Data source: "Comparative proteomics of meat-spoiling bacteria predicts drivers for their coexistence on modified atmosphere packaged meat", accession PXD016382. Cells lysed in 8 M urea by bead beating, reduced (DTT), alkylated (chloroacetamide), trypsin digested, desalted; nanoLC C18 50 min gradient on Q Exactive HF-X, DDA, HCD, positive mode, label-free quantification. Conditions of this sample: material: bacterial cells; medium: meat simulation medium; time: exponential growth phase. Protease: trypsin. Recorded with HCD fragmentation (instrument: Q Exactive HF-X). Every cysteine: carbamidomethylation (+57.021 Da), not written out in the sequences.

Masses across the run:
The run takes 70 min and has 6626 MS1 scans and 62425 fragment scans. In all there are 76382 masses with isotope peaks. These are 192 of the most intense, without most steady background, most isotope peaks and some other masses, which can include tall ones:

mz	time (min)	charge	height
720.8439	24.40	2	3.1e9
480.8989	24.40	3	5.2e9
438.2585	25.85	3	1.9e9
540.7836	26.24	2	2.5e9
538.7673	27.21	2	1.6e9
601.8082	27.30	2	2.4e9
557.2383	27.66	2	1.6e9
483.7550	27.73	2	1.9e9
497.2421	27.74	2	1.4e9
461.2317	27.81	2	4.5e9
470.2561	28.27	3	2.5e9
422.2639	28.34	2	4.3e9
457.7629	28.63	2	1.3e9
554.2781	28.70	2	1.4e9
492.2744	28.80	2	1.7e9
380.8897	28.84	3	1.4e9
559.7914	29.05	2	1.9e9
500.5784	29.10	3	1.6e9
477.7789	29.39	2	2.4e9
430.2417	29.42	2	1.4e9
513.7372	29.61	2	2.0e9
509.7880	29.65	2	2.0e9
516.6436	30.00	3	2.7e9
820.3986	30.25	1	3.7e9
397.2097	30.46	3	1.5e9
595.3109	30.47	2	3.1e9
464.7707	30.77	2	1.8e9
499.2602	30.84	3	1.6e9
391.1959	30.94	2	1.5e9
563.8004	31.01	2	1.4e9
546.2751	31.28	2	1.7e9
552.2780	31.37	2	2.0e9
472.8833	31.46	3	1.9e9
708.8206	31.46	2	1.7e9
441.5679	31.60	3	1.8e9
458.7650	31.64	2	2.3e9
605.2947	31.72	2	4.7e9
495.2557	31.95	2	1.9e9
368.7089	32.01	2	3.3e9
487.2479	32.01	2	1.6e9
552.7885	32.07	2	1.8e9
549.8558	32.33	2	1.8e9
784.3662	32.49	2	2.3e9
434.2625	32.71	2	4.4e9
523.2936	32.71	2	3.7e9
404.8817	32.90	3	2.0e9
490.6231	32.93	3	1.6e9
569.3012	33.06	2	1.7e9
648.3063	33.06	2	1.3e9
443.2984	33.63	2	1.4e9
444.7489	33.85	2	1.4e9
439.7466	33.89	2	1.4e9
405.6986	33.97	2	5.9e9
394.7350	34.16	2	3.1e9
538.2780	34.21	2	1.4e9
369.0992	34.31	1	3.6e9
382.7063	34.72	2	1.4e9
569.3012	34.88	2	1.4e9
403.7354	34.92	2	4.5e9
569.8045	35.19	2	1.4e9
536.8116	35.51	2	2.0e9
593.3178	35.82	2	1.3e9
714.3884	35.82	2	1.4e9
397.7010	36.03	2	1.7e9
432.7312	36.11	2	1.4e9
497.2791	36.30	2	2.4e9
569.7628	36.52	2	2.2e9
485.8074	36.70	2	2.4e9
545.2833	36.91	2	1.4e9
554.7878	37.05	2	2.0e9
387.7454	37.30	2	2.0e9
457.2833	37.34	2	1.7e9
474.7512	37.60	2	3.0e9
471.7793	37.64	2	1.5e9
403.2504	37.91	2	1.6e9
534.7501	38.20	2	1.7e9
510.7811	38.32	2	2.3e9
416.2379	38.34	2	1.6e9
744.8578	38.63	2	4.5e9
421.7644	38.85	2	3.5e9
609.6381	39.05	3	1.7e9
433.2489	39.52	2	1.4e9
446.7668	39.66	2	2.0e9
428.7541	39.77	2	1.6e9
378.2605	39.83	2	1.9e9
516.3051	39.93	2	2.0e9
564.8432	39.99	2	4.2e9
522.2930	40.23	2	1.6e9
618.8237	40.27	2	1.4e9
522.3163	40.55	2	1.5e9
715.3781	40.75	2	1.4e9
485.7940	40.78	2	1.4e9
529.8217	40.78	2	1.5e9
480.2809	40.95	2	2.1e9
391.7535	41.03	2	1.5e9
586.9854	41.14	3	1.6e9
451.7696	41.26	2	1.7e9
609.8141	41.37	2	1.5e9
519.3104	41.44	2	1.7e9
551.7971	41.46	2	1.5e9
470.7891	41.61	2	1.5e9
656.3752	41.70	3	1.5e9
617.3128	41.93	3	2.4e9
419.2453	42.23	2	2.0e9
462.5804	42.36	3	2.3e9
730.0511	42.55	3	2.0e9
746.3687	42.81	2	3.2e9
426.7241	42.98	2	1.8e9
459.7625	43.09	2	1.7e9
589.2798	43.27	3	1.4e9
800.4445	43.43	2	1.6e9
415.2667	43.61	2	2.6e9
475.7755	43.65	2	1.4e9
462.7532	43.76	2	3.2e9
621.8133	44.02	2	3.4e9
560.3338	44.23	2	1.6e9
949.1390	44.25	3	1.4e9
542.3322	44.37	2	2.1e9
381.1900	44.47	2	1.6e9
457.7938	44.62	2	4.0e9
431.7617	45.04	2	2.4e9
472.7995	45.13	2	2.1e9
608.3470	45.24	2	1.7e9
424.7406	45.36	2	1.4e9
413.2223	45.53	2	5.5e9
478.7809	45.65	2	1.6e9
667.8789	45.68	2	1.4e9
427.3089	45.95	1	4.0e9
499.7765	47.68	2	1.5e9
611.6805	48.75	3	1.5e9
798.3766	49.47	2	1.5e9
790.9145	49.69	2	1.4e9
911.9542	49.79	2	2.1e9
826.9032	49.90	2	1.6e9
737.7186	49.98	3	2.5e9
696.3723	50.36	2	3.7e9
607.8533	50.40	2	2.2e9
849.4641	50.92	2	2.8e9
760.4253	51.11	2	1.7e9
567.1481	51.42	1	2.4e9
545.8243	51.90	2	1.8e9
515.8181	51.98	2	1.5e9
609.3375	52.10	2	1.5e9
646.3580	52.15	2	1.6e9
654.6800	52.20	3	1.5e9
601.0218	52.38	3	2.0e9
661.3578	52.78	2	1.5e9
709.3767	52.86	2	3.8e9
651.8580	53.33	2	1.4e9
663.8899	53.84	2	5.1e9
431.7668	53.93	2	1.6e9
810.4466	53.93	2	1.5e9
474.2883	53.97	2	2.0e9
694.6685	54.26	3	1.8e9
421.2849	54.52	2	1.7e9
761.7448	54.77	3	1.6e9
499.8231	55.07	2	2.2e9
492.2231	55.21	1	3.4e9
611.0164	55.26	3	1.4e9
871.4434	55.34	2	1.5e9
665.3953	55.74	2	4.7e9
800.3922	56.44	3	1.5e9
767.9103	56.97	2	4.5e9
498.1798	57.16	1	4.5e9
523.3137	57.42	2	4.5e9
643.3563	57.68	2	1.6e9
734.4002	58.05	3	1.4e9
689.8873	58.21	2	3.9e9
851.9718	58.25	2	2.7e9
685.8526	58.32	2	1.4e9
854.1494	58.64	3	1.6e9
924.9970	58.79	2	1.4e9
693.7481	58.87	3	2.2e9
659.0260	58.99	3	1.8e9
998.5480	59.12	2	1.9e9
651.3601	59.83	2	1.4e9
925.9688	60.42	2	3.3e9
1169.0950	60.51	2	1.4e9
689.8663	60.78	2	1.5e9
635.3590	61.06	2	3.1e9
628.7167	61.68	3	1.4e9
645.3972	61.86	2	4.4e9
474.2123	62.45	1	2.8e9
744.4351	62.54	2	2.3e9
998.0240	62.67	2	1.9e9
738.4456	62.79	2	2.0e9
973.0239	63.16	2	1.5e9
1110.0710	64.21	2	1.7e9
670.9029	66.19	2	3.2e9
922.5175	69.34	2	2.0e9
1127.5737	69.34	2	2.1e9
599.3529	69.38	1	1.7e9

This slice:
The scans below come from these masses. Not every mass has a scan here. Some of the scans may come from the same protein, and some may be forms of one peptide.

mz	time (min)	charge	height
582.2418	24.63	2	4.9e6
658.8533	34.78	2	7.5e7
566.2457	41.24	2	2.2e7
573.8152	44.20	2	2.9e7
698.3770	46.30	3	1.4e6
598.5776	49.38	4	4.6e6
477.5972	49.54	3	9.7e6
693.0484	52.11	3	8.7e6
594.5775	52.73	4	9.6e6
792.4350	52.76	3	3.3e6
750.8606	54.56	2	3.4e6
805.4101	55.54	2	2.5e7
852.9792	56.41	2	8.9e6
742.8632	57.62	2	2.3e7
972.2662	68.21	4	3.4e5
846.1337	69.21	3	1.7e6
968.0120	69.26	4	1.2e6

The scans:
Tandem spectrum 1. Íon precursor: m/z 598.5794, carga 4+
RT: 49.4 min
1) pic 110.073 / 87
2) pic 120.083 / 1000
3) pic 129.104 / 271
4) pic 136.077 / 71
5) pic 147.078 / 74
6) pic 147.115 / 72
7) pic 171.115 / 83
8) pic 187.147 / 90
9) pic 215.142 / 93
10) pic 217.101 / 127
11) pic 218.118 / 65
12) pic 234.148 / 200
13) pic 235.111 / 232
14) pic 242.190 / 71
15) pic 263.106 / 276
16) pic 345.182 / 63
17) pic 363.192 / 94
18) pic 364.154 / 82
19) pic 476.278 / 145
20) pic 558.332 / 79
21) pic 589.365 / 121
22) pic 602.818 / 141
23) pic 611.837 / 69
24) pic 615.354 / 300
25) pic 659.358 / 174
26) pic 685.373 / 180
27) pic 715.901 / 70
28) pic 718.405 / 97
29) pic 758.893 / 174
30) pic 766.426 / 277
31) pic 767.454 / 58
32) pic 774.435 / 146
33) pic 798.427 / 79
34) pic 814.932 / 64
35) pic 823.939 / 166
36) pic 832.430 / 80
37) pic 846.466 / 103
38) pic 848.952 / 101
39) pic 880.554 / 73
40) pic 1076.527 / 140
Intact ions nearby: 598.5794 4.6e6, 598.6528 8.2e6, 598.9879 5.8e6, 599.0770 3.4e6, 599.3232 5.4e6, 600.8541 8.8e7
Peaks accounted for: 120.08 -> imm. F, 129.10 -> y1-H2O, 147.12 -> y1, 558.33 -> y6, 611.84 -> b12(2+), 615.35 -> y7, 685.37 -> b13(2+), 758.89 -> b14(2+), 832.43 -> b15(2+)
Ranking:
  SGLKDPNRPIGSFM[Oxidation]FLGPTGVGK (highly likely)

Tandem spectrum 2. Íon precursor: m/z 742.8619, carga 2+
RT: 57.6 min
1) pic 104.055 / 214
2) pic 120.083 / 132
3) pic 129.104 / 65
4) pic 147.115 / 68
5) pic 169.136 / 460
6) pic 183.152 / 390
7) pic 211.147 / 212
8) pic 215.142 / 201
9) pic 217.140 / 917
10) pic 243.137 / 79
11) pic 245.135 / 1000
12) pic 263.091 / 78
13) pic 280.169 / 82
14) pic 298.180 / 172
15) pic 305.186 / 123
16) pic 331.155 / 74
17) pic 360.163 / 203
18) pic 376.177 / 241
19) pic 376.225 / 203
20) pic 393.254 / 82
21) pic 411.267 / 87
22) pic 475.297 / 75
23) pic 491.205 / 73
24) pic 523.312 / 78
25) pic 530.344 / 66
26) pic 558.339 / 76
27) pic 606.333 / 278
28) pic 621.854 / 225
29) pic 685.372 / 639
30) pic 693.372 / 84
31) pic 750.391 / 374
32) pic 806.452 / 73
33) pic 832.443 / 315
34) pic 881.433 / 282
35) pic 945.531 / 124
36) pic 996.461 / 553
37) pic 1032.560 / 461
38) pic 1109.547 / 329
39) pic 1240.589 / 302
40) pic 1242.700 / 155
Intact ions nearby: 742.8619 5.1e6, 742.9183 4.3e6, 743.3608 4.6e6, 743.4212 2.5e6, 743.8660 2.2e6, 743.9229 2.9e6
Peaks accounted for: 104.06 -> imm. M, 129.10 -> y1-H2O, 147.12 -> y1, 217.14 -> a2, 245.14 -> b2, 263.09 -> MM internal, 305.19 -> y3, 360.16 -> MLD internal, 376.18 -> b3, 376.23 -> y4, 475.30 -> y5, 491.21 -> MMLD internal, 606.33 -> y6, 693.37 -> y7, 750.39 -> y8, 881.43 -> y9, 996.46 -> y10, 1109.55 -> y11, 1240.59 -> y12
Ranking:
  LMMLDMGSMVAGTK (almost certain)

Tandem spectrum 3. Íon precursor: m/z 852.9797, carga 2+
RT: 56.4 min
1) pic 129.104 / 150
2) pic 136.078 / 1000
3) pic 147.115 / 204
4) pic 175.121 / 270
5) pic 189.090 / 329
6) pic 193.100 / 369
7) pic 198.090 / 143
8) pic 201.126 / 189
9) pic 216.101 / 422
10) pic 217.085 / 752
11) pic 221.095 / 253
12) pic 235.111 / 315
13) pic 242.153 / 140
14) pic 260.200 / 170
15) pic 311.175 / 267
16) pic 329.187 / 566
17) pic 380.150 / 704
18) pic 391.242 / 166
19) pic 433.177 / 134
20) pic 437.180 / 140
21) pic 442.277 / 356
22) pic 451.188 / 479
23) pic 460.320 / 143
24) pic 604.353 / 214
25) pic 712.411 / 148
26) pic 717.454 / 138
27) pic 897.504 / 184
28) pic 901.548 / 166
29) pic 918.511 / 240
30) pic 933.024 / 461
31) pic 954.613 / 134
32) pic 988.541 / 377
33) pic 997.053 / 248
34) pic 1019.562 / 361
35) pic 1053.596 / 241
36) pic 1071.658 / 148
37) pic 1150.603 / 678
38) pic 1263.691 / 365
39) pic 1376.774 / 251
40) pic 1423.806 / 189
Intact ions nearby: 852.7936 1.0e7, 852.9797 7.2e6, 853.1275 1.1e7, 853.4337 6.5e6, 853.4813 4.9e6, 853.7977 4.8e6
Peaks accounted for: 175.12 -> y1, 198.09 -> b2-H2O, 216.10 -> b2, 242.15 -> LGA internal, 311.18 -> b3-H2O, 329.19 -> b3, 442.28 -> b4, 604.35 -> y6, 918.51 -> y9, 1019.56 -> y10, 1150.60 -> y11, 1263.69 -> y12, 1376.77 -> y13
Ranking:
  NTILIMTSNLGATSLR (almost certain)

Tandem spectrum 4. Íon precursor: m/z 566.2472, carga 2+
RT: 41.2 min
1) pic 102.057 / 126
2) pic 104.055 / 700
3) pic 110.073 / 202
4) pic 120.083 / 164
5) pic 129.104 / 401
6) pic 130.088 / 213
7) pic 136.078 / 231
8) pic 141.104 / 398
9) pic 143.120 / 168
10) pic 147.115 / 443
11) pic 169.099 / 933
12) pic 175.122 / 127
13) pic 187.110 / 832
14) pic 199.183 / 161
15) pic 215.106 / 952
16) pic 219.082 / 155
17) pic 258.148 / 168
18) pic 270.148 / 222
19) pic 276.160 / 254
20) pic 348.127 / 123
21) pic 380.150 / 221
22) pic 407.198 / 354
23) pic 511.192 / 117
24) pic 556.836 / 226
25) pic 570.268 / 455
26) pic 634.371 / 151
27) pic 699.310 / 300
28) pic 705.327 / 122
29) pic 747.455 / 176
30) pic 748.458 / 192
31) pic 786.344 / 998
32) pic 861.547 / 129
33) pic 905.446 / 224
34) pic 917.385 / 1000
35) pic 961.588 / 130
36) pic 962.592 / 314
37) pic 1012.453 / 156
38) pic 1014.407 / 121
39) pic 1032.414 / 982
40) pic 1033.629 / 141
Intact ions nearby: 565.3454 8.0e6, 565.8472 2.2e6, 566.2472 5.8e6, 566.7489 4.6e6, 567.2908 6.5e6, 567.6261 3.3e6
Peaks accounted for: 102.06 -> imm. E, 104.06 -> imm. M, 129.10 -> y1-H2O, 130.09 -> y1-NH3, 136.08 -> imm. Y, 147.12 -> y1, 187.11 -> a2, 215.11 -> b2, 219.08 -> MS internal, 258.15 -> y2-H2O, 276.16 -> y2, 348.13 -> MSE internal, 380.15 -> SEY internal, 407.20 -> y3, 511.19 -> MSEY internal, 570.27 -> y4, 699.31 -> y5, 786.34 -> y6, 917.39 -> y7, 1014.41 -> y8-H2O, 1032.41 -> y8
Ranking:
  VDMSEYMEK (almost certain)

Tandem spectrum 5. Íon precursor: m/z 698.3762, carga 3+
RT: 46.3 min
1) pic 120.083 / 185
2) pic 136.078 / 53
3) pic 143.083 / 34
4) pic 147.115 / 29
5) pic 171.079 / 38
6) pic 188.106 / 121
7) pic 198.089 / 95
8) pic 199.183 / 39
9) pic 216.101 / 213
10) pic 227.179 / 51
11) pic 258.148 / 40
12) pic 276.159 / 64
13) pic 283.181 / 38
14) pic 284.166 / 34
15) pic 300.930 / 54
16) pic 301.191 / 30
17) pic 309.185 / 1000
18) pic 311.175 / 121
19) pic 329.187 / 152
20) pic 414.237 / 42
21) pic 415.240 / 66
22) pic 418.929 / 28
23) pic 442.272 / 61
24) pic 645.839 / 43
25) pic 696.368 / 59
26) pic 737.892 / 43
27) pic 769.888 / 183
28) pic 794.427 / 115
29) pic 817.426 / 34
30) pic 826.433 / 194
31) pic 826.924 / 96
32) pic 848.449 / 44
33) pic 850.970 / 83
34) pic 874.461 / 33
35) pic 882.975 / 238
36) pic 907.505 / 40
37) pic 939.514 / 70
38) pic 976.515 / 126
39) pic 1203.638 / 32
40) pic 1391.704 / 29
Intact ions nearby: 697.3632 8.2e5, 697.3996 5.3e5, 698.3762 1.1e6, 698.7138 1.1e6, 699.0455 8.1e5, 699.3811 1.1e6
Compared with scan 3, the neutral mass is about 388.16 Da heavier. Shared peaks include that scan's b2, b3 and b4.
Peaks accounted for: 147.12 -> y1, 188.11 -> a2, 198.09 -> b2-H2O, 199.18 -> IL-CO internal, 216.10 -> b2, 227.18 -> IL internal, 258.15 -> y2-H2O, 276.16 -> y2, 301.19 -> a3, 311.18 -> b3-H2O, 329.19 -> b3, 442.27 -> b4, 645.84 -> y12(2+), 696.37 -> y13(2+), 737.89 -> y14-CH4SO(2+), 769.89 -> y14(2+), 794.43 -> y15-CH4SO(2+), 817.43 -> y15-H2O(2+), 826.43 -> y15(2+), 848.45 -> y7, 850.97 -> y16-CH4SO(2+), 874.46 -> y16-NH3(2+), 882.98 -> y16(2+), 939.51 -> y17(2+), 976.52 -> y9, 1203.64 -> y11
Ranking:
  NTILIM[Oxidation]TSNLGATSLRDEK (almost certain)

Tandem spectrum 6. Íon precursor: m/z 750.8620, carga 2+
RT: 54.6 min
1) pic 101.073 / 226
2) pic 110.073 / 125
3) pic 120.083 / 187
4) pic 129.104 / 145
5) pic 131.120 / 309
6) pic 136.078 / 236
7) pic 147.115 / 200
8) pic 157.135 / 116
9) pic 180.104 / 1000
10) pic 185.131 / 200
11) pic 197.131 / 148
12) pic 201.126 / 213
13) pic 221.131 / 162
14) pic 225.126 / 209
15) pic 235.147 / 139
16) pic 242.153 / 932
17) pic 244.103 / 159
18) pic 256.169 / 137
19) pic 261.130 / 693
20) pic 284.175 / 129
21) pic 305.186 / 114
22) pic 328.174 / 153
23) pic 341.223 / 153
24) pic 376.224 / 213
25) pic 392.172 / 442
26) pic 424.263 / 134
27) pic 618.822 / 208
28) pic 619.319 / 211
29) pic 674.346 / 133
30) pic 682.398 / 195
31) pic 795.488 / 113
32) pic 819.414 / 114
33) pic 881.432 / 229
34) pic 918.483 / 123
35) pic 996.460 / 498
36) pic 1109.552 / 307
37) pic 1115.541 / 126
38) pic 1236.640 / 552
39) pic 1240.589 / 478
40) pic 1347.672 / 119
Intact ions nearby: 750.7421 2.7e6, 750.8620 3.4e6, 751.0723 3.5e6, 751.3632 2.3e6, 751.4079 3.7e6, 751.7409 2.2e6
Compared with scan 2, this peptide measures about 16.00 Da heavier. Recurring here: scan 2's y1, y3, y4, y9, y10, y11 and y12. Shifted by that mass: scan 2's b2 to 261.13, b3 to 392.17.
Peaks accounted for: 129.10 -> y1-H2O, 147.12 -> y1, 197.13 -> b2-CH4SO, 261.13 -> b2, 305.19 -> y3, 328.17 -> b3-CH4SO, 376.22 -> y4, 392.17 -> b3, 881.43 -> y9, 996.46 -> y10, 1109.55 -> y11, 1240.59 -> y12
Ranking:
  LM[Oxidation]MLDMGSMVAGTK (almost certain)

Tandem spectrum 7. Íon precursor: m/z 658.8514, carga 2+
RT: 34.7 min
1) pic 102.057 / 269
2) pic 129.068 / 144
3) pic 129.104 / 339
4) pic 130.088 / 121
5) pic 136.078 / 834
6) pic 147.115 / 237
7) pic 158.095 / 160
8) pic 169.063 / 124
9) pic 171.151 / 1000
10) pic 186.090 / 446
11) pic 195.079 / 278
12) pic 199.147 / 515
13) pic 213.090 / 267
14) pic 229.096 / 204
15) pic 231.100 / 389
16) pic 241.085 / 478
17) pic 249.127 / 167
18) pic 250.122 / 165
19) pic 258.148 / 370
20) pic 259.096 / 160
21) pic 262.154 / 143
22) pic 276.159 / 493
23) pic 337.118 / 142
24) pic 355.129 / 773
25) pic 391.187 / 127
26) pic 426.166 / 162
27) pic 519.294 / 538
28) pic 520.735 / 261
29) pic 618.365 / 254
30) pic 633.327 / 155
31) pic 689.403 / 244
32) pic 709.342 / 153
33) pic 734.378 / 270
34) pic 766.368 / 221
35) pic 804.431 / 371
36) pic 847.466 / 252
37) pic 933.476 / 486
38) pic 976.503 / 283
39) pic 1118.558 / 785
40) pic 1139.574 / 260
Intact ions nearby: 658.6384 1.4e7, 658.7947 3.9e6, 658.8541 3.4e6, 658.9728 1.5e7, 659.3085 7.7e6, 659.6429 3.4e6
Peaks accounted for: 102.06 -> imm. E, 158.10 -> y1-NH3, 171.15 -> a2, 199.15 -> b2, 258.15 -> AVS internal, 262.15 -> y2, 519.29 -> y5, 618.37 -> y6, 689.40 -> y7, 804.43 -> y8, 933.48 -> y9, 1118.56 -> y11
Ranking:
  VVGQEDAVSAVSR (almost certain)

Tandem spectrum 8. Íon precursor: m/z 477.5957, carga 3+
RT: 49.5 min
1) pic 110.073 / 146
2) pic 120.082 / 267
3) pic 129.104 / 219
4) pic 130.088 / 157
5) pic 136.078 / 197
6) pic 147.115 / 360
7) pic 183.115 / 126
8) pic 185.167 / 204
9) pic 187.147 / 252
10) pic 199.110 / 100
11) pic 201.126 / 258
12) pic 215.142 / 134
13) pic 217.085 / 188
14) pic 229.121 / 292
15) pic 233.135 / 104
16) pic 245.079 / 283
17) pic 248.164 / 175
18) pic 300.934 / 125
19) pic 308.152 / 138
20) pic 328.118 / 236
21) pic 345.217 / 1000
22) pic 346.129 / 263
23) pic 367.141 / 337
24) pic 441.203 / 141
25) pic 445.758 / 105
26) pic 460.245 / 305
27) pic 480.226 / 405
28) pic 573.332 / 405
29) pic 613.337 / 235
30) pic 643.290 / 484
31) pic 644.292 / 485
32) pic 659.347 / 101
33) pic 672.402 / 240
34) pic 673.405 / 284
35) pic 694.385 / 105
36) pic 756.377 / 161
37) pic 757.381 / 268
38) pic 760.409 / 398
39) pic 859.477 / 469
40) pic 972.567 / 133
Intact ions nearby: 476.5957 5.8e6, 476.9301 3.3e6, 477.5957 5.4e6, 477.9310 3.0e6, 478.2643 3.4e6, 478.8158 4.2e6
Peaks accounted for: 110.07 -> imm. H, 120.08 -> imm. F, 129.10 -> y1-H2O, 130.09 -> y1-NH3, 147.12 -> y1, 201.13 -> a2, 229.12 -> b2, 328.12 -> DET-H2O internal, 346.13 -> DET internal, 441.20 -> b4-H2O, 613.34 -> y5, 659.35 -> y11(2+), 760.41 -> y6, 859.48 -> y7, 972.57 -> y8
Ranking:
  IDETIVFHSLEK (almost certain)
Probably co-isolated: DNHLYIVIDPTK, charge 3, m/z 476.60; its peaks: 248.16 -> y2, 345.22 -> y3, 367.14 -> b3, 460.25 -> y4, 480.23 -> b4, 573.33 -> y5, 643.29 -> b5, 672.40 -> y6, 756.38 -> b6

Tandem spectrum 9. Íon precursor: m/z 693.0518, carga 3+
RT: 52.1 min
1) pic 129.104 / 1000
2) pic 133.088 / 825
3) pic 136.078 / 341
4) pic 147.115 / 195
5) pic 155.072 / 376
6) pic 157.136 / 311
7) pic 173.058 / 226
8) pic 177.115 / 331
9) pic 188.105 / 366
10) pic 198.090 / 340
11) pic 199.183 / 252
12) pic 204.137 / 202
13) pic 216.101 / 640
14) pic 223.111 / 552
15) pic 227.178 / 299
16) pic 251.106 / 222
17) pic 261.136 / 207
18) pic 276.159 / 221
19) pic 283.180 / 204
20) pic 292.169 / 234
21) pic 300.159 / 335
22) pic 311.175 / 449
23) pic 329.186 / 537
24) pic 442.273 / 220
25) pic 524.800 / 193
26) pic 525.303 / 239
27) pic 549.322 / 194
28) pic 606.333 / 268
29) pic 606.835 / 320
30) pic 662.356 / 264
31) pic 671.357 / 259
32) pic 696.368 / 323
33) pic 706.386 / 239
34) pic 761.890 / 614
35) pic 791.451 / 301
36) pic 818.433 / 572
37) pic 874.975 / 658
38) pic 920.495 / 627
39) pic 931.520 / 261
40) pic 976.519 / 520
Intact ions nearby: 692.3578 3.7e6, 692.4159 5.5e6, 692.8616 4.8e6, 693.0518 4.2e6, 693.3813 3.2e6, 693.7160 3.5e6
Relative to scan 5, this peptide measures about 15.97 Da lighter. Shared peaks include that scan's b2, b3, b4, y1, y2, y9 and y13(2+). Shifted by that mass, divided by the ion's charge: scan 5's y14(2+) to 761.89, y15(2+) to 818.43, y16(2+) to 874.98, y17(2+) to 931.52.
Peaks accounted for: 129.10 -> y1-H2O, 147.12 -> y1, 188.11 -> a2, 198.09 -> b2-H2O, 199.18 -> IL-CO internal, 216.10 -> b2, 227.18 -> IL internal, 276.16 -> y2, 311.18 -> b3-H2O, 329.19 -> b3, 442.27 -> b4, 696.37 -> y13(2+), 761.89 -> y14(2+), 818.43 -> y15(2+), 874.98 -> y16(2+), 931.52 -> y17(2+), 976.52 -> y9
Ranking:
  NTILIMTSNLGATSLRDEK (highly likely)

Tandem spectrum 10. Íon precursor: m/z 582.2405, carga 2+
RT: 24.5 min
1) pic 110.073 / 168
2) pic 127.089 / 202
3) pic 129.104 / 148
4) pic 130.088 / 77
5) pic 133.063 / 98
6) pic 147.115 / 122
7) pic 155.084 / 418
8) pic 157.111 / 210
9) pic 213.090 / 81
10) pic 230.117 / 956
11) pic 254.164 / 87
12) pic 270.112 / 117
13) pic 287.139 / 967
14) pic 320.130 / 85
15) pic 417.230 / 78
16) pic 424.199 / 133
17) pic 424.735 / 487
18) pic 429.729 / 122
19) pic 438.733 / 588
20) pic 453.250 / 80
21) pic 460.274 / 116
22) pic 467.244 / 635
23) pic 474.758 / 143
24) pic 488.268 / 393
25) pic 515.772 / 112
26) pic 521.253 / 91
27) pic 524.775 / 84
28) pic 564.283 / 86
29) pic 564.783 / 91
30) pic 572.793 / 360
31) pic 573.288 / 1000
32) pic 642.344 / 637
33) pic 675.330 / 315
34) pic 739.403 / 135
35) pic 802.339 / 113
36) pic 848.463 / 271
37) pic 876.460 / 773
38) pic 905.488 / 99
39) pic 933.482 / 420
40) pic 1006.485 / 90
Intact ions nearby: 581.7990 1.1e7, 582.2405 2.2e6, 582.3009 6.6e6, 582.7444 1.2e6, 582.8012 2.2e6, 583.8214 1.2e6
Peaks accounted for: 130.09 -> y1-NH3, 147.12 -> y1, 802.34 -> y6
Ranking:
  VDM[Oxidation]SEYM[Oxidation]EK (highly likely)

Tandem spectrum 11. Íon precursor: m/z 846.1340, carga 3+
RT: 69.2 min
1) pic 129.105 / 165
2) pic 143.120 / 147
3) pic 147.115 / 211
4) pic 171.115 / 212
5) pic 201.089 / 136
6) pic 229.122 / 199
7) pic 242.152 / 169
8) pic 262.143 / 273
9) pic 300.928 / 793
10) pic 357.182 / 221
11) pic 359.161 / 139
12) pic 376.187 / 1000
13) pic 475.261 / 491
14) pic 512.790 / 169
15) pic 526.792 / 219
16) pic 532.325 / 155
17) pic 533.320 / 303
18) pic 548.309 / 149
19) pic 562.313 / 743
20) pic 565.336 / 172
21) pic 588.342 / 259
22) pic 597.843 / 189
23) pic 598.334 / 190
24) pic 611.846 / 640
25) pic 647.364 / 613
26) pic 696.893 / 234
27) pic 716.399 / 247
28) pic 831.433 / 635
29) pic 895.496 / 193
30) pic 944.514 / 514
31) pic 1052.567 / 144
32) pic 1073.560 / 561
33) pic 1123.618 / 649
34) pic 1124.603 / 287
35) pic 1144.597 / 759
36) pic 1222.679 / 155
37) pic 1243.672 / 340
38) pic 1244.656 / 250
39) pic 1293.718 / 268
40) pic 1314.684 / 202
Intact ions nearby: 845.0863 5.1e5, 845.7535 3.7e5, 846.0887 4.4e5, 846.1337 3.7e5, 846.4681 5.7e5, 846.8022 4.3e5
Peaks accounted for: 129.11 -> y1-H2O, 143.12 -> VA-CO internal, 147.12 -> y1, 171.12 -> VA internal, 201.09 -> AE internal, 229.12 -> b2, 242.15 -> QL internal, 262.14 -> y2, 357.18 -> LDQ internal, 359.16 -> y3-NH3, 376.19 -> y3, 475.26 -> y4, 526.79 -> b10(2+), 562.31 -> b11(2+), 588.34 -> y5, 611.85 -> b12(2+), 647.36 -> b13(2+), 696.89 -> b14(2+), 716.40 -> y6, 831.43 -> y7, 944.51 -> y8, 1052.57 -> b10, 1073.56 -> y9, 1123.62 -> b11, 1144.60 -> y10, 1222.68 -> b12, 1243.67 -> y11, 1293.72 -> b13
Ranking:
  LDVSDKPTPVAVAVAELDQLVNDK (almost certain)

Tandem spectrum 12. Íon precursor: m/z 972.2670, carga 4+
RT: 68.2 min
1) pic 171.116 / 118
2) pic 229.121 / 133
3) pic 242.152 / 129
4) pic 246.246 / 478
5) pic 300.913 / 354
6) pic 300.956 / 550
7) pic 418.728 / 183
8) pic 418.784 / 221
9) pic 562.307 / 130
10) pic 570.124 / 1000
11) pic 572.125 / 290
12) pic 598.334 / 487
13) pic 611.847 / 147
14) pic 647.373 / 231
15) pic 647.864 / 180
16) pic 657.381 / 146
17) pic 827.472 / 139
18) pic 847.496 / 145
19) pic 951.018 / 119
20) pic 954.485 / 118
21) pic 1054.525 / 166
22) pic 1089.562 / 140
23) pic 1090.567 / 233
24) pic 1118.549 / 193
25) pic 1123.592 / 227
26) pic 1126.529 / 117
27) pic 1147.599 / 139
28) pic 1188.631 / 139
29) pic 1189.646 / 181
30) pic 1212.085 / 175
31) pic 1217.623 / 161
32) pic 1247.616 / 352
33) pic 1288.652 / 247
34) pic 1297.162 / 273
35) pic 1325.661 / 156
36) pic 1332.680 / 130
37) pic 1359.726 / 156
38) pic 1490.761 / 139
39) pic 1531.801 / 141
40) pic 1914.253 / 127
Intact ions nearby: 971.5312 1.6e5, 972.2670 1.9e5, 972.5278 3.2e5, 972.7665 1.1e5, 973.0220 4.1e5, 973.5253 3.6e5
Peaks accounted for: 229.12 -> b2, 562.31 -> b11(2+), 611.85 -> b12(2+), 647.37 -> b13(2+), 1123.59 -> b11, 1126.53 -> y9, 1147.60 -> y19(2+), 1212.09 -> y20(2+), 1247.62 -> y21(2+), 1288.65 -> y22-NH3(2+), 1297.16 -> y22(2+), 1332.68 -> y23(2+)
Ranking:
  LDVSDKPTPVAVAVAELDQLVNDKELAIQM[Oxidation]Q[Deamidated]DFEK (less likely)
  LDVSDKPTPVAVAVAELDQLVNDKELAIQ[Deamidated]M[Oxidation]QDFEK (less likely)
  LDVSDKPTPVAVAVAELDQLVN[Deamidated]DKELAIQM[Oxidation]QDFEK (less likely)

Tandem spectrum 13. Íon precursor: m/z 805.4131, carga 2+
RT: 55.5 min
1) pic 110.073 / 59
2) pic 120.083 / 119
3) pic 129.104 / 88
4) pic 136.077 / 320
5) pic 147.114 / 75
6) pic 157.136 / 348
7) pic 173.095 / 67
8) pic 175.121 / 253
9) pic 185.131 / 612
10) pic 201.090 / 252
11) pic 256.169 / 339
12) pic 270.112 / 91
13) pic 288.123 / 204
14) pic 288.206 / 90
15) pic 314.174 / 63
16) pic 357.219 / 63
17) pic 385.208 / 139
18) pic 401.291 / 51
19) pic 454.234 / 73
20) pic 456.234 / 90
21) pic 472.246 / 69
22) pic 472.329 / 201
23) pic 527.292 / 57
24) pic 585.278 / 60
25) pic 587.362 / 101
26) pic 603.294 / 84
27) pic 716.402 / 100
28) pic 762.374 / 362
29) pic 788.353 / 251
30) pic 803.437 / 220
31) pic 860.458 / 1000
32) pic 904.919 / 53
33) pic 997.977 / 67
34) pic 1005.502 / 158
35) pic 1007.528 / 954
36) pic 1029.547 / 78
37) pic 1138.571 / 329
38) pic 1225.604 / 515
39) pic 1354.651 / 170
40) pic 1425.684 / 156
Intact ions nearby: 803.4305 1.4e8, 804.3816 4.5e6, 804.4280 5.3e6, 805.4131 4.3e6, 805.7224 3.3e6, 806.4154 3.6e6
Peaks accounted for: 120.08 -> imm. F, 157.14 -> a2, 173.10 -> AE-CO internal, 175.12 -> y1, 185.13 -> b2, 201.09 -> AE internal, 256.17 -> b3, 270.11 -> AES-H2O internal, 288.12 -> AES internal, 288.21 -> y2, 314.17 -> LAE internal, 401.29 -> y3, 454.23 -> b5-H2O, 472.25 -> b5, 472.33 -> y4, 585.28 -> b6-H2O, 587.36 -> y5, 603.29 -> b6, 716.40 -> y6, 803.44 -> y7, 860.46 -> y8, 1007.53 -> y9, 1138.57 -> y10, 1225.60 -> y11, 1354.65 -> y12, 1425.68 -> y13
Ranking:
  ALAESMFGSEDALIR (almost certain)

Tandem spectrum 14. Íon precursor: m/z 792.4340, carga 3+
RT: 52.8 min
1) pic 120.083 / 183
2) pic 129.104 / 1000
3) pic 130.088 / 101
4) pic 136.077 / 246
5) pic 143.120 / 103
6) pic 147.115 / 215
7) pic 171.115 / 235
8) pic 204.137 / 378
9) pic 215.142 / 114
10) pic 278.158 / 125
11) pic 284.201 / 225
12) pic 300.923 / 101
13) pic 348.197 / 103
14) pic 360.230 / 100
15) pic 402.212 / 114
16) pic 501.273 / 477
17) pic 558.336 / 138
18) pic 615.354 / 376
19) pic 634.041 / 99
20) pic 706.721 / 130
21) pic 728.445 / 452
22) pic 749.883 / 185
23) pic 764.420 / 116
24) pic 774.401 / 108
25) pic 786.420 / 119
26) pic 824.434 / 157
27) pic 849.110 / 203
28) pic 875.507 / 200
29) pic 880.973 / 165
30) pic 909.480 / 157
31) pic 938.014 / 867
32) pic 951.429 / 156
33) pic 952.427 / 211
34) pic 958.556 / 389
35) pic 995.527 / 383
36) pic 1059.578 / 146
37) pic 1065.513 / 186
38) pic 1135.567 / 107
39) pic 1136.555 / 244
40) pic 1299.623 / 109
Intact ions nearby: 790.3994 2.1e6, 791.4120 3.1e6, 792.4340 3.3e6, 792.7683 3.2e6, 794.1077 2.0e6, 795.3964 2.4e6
Against scan 1, the neutral mass is about 16.01 Da lighter. Recurring here: that scan's y1, y6 and y7. Shifted by that mass, divided by the ion's charge: that scan's b15(2+) to 824.43.
Peaks accounted for: 120.08 -> imm. F, 129.10 -> y1-H2O, 130.09 -> y1-NH3, 143.12 -> GL-CO internal, 147.12 -> y1, 171.12 -> GL internal, 204.14 -> y2, 360.23 -> y4, 501.27 -> b5, 558.34 -> y6, 615.35 -> y7, 706.72 -> y20(3+), 728.45 -> y8, 824.43 -> b15(2+), 875.51 -> y9, 880.97 -> b16(2+), 909.48 -> b17(2+), 938.01 -> y18(2+), 995.53 -> y19(2+), 1059.58 -> y20(2+)
Ranking:
  SGLKDPNRPIGSFMFLGPTGVGK (highly likely)

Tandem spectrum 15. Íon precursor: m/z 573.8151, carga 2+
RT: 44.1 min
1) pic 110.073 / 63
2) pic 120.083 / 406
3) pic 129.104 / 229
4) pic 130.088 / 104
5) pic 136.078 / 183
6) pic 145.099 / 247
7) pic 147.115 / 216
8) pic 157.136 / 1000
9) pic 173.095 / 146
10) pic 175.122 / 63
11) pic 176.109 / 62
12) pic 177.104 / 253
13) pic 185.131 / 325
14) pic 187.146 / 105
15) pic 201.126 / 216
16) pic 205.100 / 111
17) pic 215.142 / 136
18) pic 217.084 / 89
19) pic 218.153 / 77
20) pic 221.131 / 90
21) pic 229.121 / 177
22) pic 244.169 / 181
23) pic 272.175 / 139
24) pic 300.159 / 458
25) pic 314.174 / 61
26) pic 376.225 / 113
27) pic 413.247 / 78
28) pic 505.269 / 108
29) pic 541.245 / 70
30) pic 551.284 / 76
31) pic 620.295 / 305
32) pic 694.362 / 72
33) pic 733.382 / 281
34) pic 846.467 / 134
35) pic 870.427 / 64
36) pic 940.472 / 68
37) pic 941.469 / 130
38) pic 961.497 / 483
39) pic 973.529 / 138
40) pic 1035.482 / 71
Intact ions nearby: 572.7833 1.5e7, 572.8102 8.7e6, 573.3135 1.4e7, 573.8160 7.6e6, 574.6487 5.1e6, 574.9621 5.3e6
Peaks accounted for: 129.10 -> y1-H2O, 130.09 -> y1-NH3, 147.12 -> y1, 157.14 -> a2, 185.13 -> b2, 201.13 -> y2-NH3, 217.08 -> ES internal, 218.15 -> y2, 229.12 -> ID internal, 300.16 -> b3, 376.23 -> y4, 413.25 -> b4, 505.27 -> y5, 620.30 -> y6, 733.38 -> y7, 846.47 -> y8, 961.50 -> y9
Ranking:
  AIDLIDESAAK selected as M+1 (almost certain)

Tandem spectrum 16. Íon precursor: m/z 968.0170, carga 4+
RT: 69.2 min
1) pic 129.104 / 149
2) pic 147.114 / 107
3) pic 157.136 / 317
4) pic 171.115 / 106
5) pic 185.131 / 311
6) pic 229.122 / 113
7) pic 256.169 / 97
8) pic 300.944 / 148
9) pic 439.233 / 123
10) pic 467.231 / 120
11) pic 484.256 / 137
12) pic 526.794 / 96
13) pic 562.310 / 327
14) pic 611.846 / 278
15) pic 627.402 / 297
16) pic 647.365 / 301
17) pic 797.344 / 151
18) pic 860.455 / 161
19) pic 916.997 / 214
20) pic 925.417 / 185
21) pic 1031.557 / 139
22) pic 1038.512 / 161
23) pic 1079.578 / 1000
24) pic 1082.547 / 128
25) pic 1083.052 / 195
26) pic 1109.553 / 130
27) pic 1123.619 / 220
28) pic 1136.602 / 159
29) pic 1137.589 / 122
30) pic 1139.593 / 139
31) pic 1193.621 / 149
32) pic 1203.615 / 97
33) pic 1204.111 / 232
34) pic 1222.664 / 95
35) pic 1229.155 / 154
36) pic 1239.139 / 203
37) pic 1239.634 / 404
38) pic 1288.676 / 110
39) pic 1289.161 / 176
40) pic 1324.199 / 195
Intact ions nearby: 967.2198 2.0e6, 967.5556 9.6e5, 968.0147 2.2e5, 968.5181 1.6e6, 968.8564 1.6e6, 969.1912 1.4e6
Relative to scan 11, this peptide measures about 1332.66 Da heavier. The peaks in common include that scan's b2, b10(2+), b11, b11(2+), b12, b12(2+), b13(2+) and y1.
Peaks accounted for: 129.10 -> y1-H2O, 147.11 -> y1, 229.12 -> b2, 526.79 -> b10(2+), 562.31 -> b11(2+), 611.85 -> b12(2+), 647.37 -> b13(2+), 797.34 -> y6, 925.42 -> y7, 1031.56 -> b20(2+), 1038.51 -> y8, 1082.55 -> y18(2+), 1083.05 -> y18(2+) M+1, 1109.55 -> y9, 1123.62 -> b11, 1203.62 -> y20(2+), 1204.11 -> y20(2+) M+1, 1222.66 -> b12, 1239.14 -> y21(2+), 1239.63 -> y21(2+) M+1, 1288.68 -> y22(2+), 1324.20 -> b25(2+)
Ranking:
  LDVSDKPTPVAVAVAELDQLVNDKELAIQMQDFEK (highly likely)

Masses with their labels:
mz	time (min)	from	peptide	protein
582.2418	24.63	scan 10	VDM[Oxidation]SEYM[Oxidation]EK	ATP-dependent Clp protease ATP-binding subunit (A0AAW9JXQ5)
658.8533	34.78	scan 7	VVGQEDAVSAVSR	ATP-dependent Clp protease ATP-binding subunit (A0AAW9JXQ5)
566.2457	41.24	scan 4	VDMSEYMEK	ATP-dependent Clp protease ATP-binding subunit (A0AAW9JXQ5)
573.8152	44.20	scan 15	AIDLIDESAAK selected as M+1	ATP-dependent Clp protease ATP-binding subunit (A0AAW9JXQ5)
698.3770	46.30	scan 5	NTILIM[Oxidation]TSNLGATSLRDEK	ATP-dependent Clp protease ATP-binding subunit (A0AAW9JXQ5)
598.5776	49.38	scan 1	SGLKDPNRPIGSFM[Oxidation]FLGPTGVGK	ATP-dependent Clp protease ATP-binding subunit (A0AAW9JXQ5)
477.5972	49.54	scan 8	IDETIVFHSLEK	ATP-dependent Clp protease ATP-binding subunit (A0AAW9JXQ5)
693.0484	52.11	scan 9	NTILIMTSNLGATSLRDEK	ATP-dependent Clp protease ATP-binding subunit (A0AAW9JXQ5)
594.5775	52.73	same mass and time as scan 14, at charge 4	SGLKDPNRPIGSFMFLGPTGVGK	ATP-dependent Clp protease ATP-binding subunit (A0AAW9JXQ5)
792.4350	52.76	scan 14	SGLKDPNRPIGSFMFLGPTGVGK	ATP-dependent Clp protease ATP-binding subunit (A0AAW9JXQ5)
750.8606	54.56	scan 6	LM[Oxidation]MLDMGSMVAGTK	ATP-dependent Clp protease ATP-binding subunit (A0AAW9JXQ5)
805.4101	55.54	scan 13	ALAESMFGSEDALIR	ATP-dependent Clp protease ATP-binding subunit (A0AAW9JXQ5)
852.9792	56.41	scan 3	NTILIMTSNLGATSLR	ATP-dependent Clp protease ATP-binding subunit (A0AAW9JXQ5)
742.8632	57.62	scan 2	LMMLDMGSMVAGTK	ATP-dependent Clp protease ATP-binding subunit (A0AAW9JXQ5)
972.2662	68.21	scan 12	LDVSDKPTPVAVAVAELDQLVNDKELAIQM[Oxidation]Q[Deamidated]DFEK (only a guess)	ATP-dependent Clp protease ATP-binding subunit (A0AAW9JXQ5), if the peptide is right
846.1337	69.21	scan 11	LDVSDKPTPVAVAVAELDQLVNDK	ATP-dependent Clp protease ATP-binding subunit (A0AAW9JXQ5)
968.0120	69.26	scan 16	LDVSDKPTPVAVAVAELDQLVNDKELAIQMQDFEK	ATP-dependent Clp protease ATP-binding subunit (A0AAW9JXQ5)

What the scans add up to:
- Scans 1, 2, 3, 4, 5, 6, 7, 8, 9, 10, 11, 13, 14, 15 and 16: 11 peptides of ATP-dependent Clp protease ATP-binding subunit (RAK27_12115, A0AAW9JXQ5). These scans cover residues 249-262, 401-411, 414-448, 520-532, 539-561, 567-590, 661-679 and 715-726 of its 830 residues. Scan 12 may belong here too.